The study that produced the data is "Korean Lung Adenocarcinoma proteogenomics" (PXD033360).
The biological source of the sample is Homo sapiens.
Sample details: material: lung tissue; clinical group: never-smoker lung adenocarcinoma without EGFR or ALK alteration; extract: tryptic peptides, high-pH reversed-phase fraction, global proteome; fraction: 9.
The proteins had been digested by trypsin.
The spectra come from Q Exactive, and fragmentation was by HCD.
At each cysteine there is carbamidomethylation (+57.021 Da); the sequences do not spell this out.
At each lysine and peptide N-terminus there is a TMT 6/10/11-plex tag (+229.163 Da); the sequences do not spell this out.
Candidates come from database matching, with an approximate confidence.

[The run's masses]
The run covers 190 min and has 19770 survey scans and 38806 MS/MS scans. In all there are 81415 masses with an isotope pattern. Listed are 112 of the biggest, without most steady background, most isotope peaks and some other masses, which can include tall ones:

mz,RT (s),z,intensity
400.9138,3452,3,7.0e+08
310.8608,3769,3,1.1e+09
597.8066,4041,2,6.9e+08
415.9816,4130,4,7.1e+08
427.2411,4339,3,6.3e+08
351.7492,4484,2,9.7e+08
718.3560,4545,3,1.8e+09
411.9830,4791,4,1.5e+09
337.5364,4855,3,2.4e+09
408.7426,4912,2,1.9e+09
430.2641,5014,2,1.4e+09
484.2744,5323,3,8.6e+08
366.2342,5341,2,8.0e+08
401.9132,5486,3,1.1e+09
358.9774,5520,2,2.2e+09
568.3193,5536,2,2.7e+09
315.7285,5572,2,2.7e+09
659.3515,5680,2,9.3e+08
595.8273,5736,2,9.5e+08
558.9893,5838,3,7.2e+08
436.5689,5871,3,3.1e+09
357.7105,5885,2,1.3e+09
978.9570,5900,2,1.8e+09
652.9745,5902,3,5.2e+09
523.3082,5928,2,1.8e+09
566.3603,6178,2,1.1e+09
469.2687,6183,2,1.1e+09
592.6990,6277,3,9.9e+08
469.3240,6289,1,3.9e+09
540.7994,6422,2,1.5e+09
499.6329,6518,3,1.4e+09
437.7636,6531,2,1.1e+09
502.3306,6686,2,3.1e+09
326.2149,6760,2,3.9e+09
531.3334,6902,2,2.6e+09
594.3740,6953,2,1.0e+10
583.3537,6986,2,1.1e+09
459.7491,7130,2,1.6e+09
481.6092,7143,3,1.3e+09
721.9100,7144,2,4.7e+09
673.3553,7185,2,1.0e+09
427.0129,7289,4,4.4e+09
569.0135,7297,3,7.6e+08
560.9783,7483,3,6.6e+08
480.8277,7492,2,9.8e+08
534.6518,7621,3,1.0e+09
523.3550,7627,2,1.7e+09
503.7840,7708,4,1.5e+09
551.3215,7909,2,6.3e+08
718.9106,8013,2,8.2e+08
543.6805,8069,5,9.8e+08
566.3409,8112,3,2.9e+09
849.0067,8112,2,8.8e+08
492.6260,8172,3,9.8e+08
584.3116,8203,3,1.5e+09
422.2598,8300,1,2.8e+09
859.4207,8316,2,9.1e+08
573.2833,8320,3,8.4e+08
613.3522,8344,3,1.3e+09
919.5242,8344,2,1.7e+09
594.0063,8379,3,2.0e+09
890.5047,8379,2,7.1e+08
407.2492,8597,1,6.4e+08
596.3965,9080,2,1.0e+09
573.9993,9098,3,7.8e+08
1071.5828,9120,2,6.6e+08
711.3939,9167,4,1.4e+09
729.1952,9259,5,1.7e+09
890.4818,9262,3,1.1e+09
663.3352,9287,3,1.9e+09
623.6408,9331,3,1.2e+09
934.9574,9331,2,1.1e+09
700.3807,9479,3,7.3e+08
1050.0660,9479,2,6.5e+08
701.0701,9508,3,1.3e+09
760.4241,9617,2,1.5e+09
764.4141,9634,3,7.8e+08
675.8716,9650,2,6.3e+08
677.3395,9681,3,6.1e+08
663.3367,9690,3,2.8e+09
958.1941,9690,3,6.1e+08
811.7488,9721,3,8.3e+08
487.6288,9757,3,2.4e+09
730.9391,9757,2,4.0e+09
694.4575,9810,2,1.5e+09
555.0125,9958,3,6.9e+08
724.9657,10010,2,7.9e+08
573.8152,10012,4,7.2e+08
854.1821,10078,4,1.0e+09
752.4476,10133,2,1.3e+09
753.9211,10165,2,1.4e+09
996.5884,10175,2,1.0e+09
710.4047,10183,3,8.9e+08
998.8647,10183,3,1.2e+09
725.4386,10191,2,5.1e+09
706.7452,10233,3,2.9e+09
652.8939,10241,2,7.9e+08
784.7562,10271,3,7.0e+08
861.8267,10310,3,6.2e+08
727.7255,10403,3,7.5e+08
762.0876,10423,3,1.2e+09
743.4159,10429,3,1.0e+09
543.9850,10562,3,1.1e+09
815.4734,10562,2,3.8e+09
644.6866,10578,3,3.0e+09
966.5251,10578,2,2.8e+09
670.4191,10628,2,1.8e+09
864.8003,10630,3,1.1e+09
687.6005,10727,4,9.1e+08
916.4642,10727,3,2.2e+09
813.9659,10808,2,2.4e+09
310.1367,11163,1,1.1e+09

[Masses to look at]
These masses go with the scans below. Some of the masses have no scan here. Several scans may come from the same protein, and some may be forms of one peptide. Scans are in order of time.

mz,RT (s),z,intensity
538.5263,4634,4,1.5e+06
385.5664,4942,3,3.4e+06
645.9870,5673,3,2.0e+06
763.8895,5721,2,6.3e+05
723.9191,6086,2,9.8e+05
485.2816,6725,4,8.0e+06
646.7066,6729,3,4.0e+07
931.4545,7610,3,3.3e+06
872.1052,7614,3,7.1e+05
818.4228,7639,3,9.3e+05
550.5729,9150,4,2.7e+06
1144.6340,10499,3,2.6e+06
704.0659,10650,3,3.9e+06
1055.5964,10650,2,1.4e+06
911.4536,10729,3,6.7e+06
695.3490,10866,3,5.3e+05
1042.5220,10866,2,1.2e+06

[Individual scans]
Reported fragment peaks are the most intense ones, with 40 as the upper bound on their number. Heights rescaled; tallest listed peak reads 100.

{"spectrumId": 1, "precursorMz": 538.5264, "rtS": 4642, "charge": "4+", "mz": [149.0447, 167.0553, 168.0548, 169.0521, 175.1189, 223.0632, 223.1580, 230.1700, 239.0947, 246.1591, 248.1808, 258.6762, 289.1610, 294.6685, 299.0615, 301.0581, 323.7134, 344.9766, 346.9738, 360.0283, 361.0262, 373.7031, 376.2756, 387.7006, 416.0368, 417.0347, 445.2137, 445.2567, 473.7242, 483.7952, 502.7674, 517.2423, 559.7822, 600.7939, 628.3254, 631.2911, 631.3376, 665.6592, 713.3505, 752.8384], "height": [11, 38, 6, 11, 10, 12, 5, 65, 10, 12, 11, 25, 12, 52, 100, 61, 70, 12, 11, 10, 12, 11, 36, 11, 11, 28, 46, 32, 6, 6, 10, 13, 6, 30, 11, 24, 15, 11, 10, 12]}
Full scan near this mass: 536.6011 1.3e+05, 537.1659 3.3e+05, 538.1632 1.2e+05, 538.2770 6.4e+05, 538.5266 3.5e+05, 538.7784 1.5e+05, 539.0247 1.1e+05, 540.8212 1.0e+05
Suggested sequence: RSDGEDGSLDQDNRK at M+1 0.99
What each peak is: tag ion 230.1700, b3++ 294.6685, y3++ 323.7134, y1 376.2756, b5++ 387.7006, b6++ 445.2137, y5++ 445.2567, b7++ 473.7242, y6++ 502.7674, b8++ 517.2423, b4-NH3 628.3254, b10++ 631.2911, y9++ 631.3376, b12++ 752.8384

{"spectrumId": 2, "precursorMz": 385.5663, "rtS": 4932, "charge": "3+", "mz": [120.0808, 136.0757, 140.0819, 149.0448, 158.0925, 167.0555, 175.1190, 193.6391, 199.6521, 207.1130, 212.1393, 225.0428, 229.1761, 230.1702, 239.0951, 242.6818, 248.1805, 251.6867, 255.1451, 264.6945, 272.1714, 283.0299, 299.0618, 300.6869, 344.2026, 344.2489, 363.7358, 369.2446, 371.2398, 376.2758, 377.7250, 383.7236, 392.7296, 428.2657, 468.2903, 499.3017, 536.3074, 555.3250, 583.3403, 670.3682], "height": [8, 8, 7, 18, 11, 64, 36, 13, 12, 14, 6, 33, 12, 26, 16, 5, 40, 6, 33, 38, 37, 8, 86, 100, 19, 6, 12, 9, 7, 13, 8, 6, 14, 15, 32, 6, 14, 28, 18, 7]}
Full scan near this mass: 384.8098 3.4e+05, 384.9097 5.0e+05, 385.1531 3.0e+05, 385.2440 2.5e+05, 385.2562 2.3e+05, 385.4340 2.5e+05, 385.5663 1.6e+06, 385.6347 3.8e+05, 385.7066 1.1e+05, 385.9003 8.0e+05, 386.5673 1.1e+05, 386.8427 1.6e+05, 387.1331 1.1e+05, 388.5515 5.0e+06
Suggested sequence: RVDSPVPR 0.99
What each peak is: y1-NH3 158.0925, y1 175.1190, b1++ 193.6391, tag ion 230.1702, y2-NH3 255.1451, y2 272.1714, b3++ 300.6869, b4++ 344.2026, y3 371.2398, b5-H2O++ 383.7236, b5++ 392.7296, y4 468.2903, y5 555.3250, b3-NH3 583.3403, b4-NH3 670.3682

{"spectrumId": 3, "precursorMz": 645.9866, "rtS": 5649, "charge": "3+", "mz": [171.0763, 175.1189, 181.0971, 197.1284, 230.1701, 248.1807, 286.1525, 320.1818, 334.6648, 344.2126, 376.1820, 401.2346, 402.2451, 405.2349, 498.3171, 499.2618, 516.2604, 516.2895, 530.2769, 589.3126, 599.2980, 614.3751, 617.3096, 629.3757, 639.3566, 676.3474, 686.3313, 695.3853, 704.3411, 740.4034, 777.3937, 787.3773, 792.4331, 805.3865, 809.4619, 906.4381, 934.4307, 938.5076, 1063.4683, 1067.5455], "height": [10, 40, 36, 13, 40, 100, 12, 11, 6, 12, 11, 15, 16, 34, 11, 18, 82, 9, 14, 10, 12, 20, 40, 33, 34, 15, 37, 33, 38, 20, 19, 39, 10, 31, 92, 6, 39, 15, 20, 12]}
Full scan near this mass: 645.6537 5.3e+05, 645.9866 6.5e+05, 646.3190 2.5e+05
Suggested sequence: NGDTSTEEPM(ox)LNVQR 0.75; else NGDTSTEEP(ox)MLNVQR 0.10
What each peak is for the leading candidate: y1 175.1189, tag ion 230.1701, y2-NH3 286.1525, b1 344.2126, b2 401.2346, y3 402.2451, y4-NH3 499.2618, b3 516.2604, y4 516.2895, a4 589.3126, b4-H2O 599.2980, b4 617.3096, y5 629.3757, a5 676.3474, b5-H2O 686.3313, b5 704.3411, a6 777.3937, b6-H2O 787.3773, b6 805.3865, y7-CH4SO 809.4619, a7 906.4381, b7 934.4307, y8-CH4SO 938.5076, b8 1063.4683, y9-CH4SO 1067.5455

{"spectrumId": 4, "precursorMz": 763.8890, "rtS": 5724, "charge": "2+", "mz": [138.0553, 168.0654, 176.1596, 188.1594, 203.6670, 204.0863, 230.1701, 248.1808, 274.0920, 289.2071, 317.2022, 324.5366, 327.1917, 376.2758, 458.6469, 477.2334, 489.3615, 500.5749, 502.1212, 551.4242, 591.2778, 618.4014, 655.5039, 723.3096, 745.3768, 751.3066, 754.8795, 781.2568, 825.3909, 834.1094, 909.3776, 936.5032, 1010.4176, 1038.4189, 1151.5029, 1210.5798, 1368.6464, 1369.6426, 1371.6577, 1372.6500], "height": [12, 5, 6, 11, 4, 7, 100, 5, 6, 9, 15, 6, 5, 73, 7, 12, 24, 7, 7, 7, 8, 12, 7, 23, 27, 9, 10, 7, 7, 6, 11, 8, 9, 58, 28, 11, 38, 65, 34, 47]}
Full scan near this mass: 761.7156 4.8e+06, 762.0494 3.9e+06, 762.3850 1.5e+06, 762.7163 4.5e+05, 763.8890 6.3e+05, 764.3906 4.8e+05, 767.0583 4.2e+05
Suggested sequence: SCGGCGTEIK 0.99
What each peak is: tag ion 230.1701, a1 289.2071, b1 317.2022, y1 376.2758, b2 477.2334, y2 489.3615, b4 591.2778, y3 618.4014, a5 723.3096, b5 751.3066, precursor-H2O++ 754.8795, b7 909.3776, y6 936.5032, a8 1010.4176, b8 1038.4189, b9 1151.5029, y9 1210.5798

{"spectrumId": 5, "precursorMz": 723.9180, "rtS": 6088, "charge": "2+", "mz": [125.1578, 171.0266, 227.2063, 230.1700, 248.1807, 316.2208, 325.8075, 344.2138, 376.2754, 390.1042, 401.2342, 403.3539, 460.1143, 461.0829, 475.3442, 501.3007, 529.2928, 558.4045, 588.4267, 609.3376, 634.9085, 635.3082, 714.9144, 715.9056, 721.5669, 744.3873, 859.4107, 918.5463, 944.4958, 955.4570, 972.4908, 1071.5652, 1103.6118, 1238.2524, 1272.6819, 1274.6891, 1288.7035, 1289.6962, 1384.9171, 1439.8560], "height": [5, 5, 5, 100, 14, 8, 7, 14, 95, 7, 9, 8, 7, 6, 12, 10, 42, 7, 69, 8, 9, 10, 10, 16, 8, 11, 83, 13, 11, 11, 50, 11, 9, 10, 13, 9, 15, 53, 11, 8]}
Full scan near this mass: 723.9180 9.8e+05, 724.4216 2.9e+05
Suggested sequence: NGQSQDLVK 0.99
What each peak is: tag ion 230.1700, a1 316.2208, b1 344.2138, y1 376.2754, b2 401.2342, y2 475.3442, a3 501.3007, b3 529.2928, y3 588.4267, precursor-H2O++ 714.9144, b5 744.3873, b6 859.4107, y6 918.5463, a7 944.4958, b7 972.4908, b8 1071.5652

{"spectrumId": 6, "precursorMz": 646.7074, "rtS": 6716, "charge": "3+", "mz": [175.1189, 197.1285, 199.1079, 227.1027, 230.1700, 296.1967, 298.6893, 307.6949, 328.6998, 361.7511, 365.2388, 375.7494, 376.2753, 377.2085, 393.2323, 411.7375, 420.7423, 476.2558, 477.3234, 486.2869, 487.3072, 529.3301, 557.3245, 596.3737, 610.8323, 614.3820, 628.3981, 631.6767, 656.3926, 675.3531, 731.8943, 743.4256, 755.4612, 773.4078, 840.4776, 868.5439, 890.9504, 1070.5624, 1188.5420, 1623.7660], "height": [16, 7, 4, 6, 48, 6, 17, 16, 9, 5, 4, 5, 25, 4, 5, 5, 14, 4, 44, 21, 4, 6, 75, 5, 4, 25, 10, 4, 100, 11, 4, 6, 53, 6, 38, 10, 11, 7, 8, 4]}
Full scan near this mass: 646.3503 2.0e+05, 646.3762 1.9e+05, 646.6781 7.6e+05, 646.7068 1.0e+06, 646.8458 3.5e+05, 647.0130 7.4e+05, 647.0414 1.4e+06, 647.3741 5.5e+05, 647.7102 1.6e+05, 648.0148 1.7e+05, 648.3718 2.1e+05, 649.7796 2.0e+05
Suggested sequence: AGGAAVVITEPEHTK 0.99
What each peak is: int EP-CO 199.1079, int EP 227.1027, tag ion 230.1700, y3-H2O++ 298.6893, y3++ 307.6949, y1 376.2753, y5-H2O++ 411.7375, y5++ 420.7423, y6-H2O++ 476.2558, y2 477.3234, b4 486.2869, a5 529.3301, b5 557.3245, y3-H2O 596.3737, y3 614.3820, a6 628.3981, b6 656.3926, y4 743.4256, b7 755.4612, y5 840.4776, b8 868.5439, y7 1070.5624

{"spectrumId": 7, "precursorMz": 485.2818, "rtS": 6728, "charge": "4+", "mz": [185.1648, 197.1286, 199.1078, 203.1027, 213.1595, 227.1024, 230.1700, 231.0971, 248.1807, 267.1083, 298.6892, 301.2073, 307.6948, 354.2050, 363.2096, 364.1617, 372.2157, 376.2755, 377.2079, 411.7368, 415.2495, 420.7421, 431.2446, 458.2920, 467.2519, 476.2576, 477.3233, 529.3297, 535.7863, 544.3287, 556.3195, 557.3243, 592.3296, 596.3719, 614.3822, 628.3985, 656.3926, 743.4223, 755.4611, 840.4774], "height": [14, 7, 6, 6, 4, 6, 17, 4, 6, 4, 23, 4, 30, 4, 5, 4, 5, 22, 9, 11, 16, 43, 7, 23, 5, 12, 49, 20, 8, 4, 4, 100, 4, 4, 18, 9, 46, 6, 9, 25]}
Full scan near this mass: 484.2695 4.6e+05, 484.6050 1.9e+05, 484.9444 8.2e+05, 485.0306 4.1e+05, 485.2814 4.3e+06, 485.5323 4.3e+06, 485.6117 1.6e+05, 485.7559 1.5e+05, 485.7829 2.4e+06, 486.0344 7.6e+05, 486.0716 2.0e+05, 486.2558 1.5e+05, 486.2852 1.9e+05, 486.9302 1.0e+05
The same neutral mass as scan 6, at another charge and at about the same time. Shared peaks include scan 6's b7, y1, y2, y3, y3++, y4, y5 and y5++.
Suggested sequence: AGGAAVVITEPEHTK 0.99
What each peak is: int VI-CO 185.1648, int EP-CO 199.1078, int TE-CO 203.1027, int VI 213.1595, int EP 227.1024, tag ion 230.1700, int TE 231.0971, int EH 267.1083, y3-H2O++ 298.6892, b1 301.2073, y3++ 307.6948, y4-H2O++ 363.2096, int PEH 364.1617, y4++ 372.2157, y1 376.2755, y5-H2O++ 411.7368, b3 415.2495, y5++ 420.7421, y6-H2O++ 476.2576, y2 477.3233, a5 529.3297, y7++ 535.7863, b5 557.3243, y8++ 592.3296, y3-H2O 596.3719, y3 614.3822, a6 628.3985, b6 656.3926, y4 743.4223, b7 755.4611, y5 840.4774

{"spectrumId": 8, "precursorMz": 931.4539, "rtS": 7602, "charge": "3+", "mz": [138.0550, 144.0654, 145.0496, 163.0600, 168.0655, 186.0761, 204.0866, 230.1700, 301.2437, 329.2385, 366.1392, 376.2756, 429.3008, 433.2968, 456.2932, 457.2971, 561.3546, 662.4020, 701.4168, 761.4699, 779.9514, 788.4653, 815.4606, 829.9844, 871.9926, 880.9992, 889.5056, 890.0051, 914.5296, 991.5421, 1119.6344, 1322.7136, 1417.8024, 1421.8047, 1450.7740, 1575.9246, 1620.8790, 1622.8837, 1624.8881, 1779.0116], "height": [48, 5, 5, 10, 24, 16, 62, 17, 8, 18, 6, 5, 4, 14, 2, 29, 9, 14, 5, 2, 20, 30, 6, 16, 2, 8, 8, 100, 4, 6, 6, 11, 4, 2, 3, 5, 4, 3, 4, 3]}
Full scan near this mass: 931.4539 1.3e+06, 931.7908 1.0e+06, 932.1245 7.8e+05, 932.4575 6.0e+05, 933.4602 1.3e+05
Suggested sequence: VQPFN(HexNAc2Hex5)VTQGK 0.90
What each peak is: HexNAc fragment 138.0550, HexNAc fragment 144.0654, HexNAc-2H2O 168.0655, HexNAc-H2O 186.0761, HexNAc 204.0866, tag ion 230.1700, a1 301.2437, b1 329.2385, HexHexNAc 366.1392, y1 376.2756, a2 429.3008, y2 433.2968, b2 457.2971, y3 561.3546, y4 662.4020, b4 701.4168, y5 761.4699, Y0++ 788.4653, b5 815.4606, Y1++ 890.0051, b6 914.5296, Y2++ 991.5421, y8 1119.6344, Y0 1575.9246, Y1 1779.0116

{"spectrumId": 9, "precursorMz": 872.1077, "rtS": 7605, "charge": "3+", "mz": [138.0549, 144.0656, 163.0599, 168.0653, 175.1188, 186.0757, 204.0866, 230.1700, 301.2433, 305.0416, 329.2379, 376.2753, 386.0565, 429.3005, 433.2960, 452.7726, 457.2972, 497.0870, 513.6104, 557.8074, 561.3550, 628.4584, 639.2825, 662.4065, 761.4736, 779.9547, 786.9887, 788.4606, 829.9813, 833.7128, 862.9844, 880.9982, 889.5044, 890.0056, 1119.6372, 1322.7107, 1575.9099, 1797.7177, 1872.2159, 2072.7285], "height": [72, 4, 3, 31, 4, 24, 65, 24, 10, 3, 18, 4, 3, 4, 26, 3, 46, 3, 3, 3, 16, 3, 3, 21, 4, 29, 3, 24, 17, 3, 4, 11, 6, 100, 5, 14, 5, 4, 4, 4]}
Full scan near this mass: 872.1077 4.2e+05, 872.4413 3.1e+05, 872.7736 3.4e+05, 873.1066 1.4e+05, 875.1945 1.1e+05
Suggested sequence: VQPFNVTQGK, glycosylated (about 1038 Da of glycan, composition uncertain) 0.90
What each peak is: HexNAc fragment 138.0549, HexNAc fragment 144.0656, HexNAc-2H2O 168.0653, HexNAc-H2O 186.0757, HexNAc 204.0866, tag ion 230.1700, a1 301.2433, b1 329.2379, y1 376.2753, a2 429.3005, y2 433.2960, b2 457.2972, y3 561.3550, y4 662.4065, y5 761.4736, Y0++ 788.4606, Y1++ 890.0056, y8 1119.6372, Y0 1575.9099

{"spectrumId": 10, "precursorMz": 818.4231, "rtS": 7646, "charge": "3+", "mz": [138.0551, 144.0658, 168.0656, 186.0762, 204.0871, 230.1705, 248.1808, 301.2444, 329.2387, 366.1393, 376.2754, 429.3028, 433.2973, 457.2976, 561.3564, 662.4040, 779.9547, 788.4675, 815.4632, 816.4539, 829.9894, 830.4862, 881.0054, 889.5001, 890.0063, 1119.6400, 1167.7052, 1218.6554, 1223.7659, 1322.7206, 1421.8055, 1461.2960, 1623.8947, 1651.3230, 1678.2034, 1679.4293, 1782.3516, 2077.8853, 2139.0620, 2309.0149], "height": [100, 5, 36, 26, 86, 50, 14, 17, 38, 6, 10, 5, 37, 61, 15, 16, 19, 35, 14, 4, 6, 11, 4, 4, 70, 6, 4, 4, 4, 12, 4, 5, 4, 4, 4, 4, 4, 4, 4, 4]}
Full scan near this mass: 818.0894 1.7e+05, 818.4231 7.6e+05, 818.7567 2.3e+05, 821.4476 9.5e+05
Suggested sequence: VQPFNVTQGK with an N-glycan of about 876 Da, composition not settled, taking the precursor as the M+1 isotope peak 0.90
What each peak is: HexNAc fragment 138.0551, HexNAc fragment 144.0658, HexNAc-2H2O 168.0656, HexNAc-H2O 186.0762, HexNAc 204.0871, tag ion 230.1705, a1 301.2444, b1 329.2387, HexHexNAc 366.1393, y1 376.2754, a2 429.3028, y2 433.2973, b2 457.2976, y3 561.3564, y4 662.4040, Y0++ 788.4675, b5 815.4632, Y1++ 890.0063, y8 1119.6400

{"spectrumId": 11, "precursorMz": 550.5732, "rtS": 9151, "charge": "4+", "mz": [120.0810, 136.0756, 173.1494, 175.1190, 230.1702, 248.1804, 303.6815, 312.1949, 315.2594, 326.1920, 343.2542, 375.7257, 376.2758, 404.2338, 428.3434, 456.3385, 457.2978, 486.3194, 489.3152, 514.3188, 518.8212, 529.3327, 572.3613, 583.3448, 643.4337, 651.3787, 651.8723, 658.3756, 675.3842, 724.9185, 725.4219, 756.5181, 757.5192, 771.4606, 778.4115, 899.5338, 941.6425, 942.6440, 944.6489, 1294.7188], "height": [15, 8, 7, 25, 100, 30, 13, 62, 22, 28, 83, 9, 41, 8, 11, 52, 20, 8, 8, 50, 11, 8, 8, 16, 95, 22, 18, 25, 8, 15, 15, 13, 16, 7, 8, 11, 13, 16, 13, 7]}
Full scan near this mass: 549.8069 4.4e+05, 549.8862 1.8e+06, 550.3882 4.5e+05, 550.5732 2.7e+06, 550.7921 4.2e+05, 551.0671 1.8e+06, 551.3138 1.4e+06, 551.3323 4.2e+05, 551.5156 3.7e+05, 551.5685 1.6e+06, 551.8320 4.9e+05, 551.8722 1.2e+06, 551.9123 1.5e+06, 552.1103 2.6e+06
Suggested sequence: LNGHVVVKDLDIFDR at M+1 0.99
What each peak is: immonium F 120.0810, y1 175.1190, tag ion 230.1702, a1 315.2594, b4++ 326.1920, b1 343.2542, b5++ 375.7257, b2 457.2978, a3 486.3194, b3 514.3188, int VKD 572.3613, b4 651.3787, y9++ 675.3842, y10++ 724.9185, y10++ 13C 725.4219, y6 778.4115

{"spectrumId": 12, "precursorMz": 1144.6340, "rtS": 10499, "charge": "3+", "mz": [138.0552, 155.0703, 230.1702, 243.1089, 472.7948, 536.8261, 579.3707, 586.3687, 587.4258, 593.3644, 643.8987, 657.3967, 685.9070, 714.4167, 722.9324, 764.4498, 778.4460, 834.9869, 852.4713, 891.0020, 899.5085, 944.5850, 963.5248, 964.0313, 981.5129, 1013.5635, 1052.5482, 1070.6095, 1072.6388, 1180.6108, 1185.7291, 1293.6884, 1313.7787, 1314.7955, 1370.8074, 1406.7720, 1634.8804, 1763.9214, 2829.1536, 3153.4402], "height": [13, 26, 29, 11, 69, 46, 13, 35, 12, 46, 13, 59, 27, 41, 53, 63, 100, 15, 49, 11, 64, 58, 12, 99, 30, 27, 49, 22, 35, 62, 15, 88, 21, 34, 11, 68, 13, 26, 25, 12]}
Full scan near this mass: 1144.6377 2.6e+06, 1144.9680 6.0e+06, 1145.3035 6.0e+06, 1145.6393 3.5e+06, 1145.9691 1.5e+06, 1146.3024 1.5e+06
Suggested sequence: KLEDQLQGGQLEEVILQAEHELNLAR 0.99
What each peak is: tag ion 230.1702, int QGG 243.1089, b4++ 472.7948, b5++ 536.8261, y5 586.3687, b1 587.4258, b6++ 593.3644, b7++ 657.3967, b8++ 685.9070, b9++ 714.4167, b10++ 778.4460, b11++ 834.9869, y7 852.4713, b12-NH3++ 891.0020, b12++ 899.5085, b4 944.5850, b13++ 964.0313, y8 981.5129, b14++ 1013.5635, y9 1052.5482, b5 1072.6388, y10 1180.6108, b6 1185.7291, y11 1293.6884, b7 1313.7787, b8 1370.8074, y12 1406.7720, y14 1634.8804, y15 1763.9214

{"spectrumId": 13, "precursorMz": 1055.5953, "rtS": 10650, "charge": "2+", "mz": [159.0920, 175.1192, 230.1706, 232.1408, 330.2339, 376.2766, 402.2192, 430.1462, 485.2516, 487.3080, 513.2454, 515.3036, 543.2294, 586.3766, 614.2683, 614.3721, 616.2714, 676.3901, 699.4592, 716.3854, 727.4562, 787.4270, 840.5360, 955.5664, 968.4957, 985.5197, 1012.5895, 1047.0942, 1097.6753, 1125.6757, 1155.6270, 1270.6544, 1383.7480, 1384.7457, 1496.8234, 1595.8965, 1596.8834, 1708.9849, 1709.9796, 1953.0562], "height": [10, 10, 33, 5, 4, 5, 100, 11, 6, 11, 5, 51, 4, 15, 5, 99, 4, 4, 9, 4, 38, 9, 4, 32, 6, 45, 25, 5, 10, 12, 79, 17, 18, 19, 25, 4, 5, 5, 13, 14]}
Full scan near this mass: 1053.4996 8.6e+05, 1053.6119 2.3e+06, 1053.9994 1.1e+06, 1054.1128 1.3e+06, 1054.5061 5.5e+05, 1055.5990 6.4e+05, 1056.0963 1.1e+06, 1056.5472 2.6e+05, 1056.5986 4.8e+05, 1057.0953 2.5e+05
Suggested sequence: GDLVILDGIPTAGWLQGR 0.99
What each peak is: immonium W 159.0920, y1 175.1192, tag ion 230.1706, y2 232.1408, b2 402.2192, int GWLQ 485.2516, a3 487.3080, int PTAGW 513.2454, b3 515.3036, a4 586.3766, b4 614.3721, a5 699.4592, y6 716.3854, b5 727.4562, y7 787.4270, b6 840.5360, b7 955.5664, y9-NH3 968.4957, y9 985.5197, b8 1012.5895, precursor-NH3++ 1047.0942, a9 1097.6753, b9 1125.6757, y11 1155.6270, y12 1270.6544, y13 1383.7480, y13 13C 1384.7457, y14 1496.8234, y15 1595.8965, y16 1708.9849

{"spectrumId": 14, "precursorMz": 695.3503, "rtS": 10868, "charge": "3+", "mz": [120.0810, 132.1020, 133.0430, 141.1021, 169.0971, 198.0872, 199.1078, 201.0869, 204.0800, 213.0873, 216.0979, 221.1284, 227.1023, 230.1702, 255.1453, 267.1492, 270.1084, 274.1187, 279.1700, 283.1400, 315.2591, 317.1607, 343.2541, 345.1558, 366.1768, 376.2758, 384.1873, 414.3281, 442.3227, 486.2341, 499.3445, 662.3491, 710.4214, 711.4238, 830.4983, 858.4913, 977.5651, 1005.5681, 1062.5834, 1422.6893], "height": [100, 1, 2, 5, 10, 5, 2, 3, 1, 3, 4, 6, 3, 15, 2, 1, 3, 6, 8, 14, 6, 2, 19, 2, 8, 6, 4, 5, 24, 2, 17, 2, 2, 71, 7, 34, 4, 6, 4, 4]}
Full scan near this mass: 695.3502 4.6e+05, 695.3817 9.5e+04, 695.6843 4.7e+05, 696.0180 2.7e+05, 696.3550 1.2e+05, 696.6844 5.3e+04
Suggested sequence: LVGPDFFGCAEPANTFL 0.99
What each peak is: immonium F 120.0810, y1 132.1020, immonium C(cam) 133.0430, int PA-CO 141.1021, int PA 169.0971, int NT-H2O 198.0872, int EP-CO 199.1078, int AE 201.0869, int PD 213.0873, int NT 216.0979, int EP 227.1023, tag ion 230.1702, int GPD 270.1084, y2 279.1700, int PAN 283.1400, a1 315.2591, b1 343.2541, int PANT 384.1873, a2 414.3281, b2 442.3227, b3 499.3445, y6 662.3491, b5 711.4238, a6 830.4983, b6 858.4913, a7 977.5651, b7 1005.5681, b8 1062.5834, b11 1422.6893

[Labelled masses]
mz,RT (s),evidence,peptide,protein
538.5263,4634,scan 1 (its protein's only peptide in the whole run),RSDGEDGSLDQDNRK at M+1,ABLIM2 (rests on one peptide)
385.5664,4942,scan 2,RVDSPVPR,MMP11
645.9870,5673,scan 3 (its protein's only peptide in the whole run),NGDTSTEEPM(ox)LNVQR (site uncertain),MRPS34 (rests on one peptide)
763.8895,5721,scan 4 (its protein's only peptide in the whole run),SCGGCGTEIK,ABLIM2 (rests on one peptide)
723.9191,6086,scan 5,NGQSQDLVK,DNMBP
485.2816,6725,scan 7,AGGAAVVITEPEHTK,RCC2
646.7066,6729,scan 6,AGGAAVVITEPEHTK,RCC2
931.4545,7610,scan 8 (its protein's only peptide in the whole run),VQPFN(HexNAc2Hex5)VTQGK,LAMP2 (rests on one peptide)
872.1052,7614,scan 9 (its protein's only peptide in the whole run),VQPFNVTQGK carrying about 1038 Da of N-glycan of unsettled composition,LAMP2 (rests on one peptide)
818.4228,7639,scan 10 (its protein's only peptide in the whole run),"VQPFNVTQGK with an N-glycan of about 876 Da, composition not settled, taking the precursor as the M+1 isotope peak",LAMP2 (rests on one peptide)
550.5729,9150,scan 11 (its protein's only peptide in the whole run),LNGHVVVKDLDIFDR at M+1,MLEC (rests on one peptide)
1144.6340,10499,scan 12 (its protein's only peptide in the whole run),KLEDQLQGGQLEEVILQAEHELNLAR,NDUFA5 (rests on one peptide)
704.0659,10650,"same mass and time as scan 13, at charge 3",GDLVILDGIPTAGWLQGR,DNMBP
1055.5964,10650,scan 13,GDLVILDGIPTAGWLQGR,DNMBP
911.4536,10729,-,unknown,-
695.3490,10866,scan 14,LVGPDFFGCAEPANTFL,MMP11
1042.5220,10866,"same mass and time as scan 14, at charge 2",LVGPDFFGCAEPANTFL,MMP11

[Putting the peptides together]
- Scans 1 and 4: 2 peptides of Actin-binding LIM protein 2 (ABLIM2, Q6H8Q1). These scans cover residues 152-161 and 445-459 of its 611 residues.
- Scans 2 and 14: 2 peptides of Stromelysin-3 (MMP11, P24347). These scans cover residues 417-424 and 472-488 of its 488 residues.
- Scans 5 and 13: 2 peptides of Dynamin-binding protein (DNMBP, Q6XZF7). These scans cover residues 90-107 and 1483-1491 of its 1577 residues.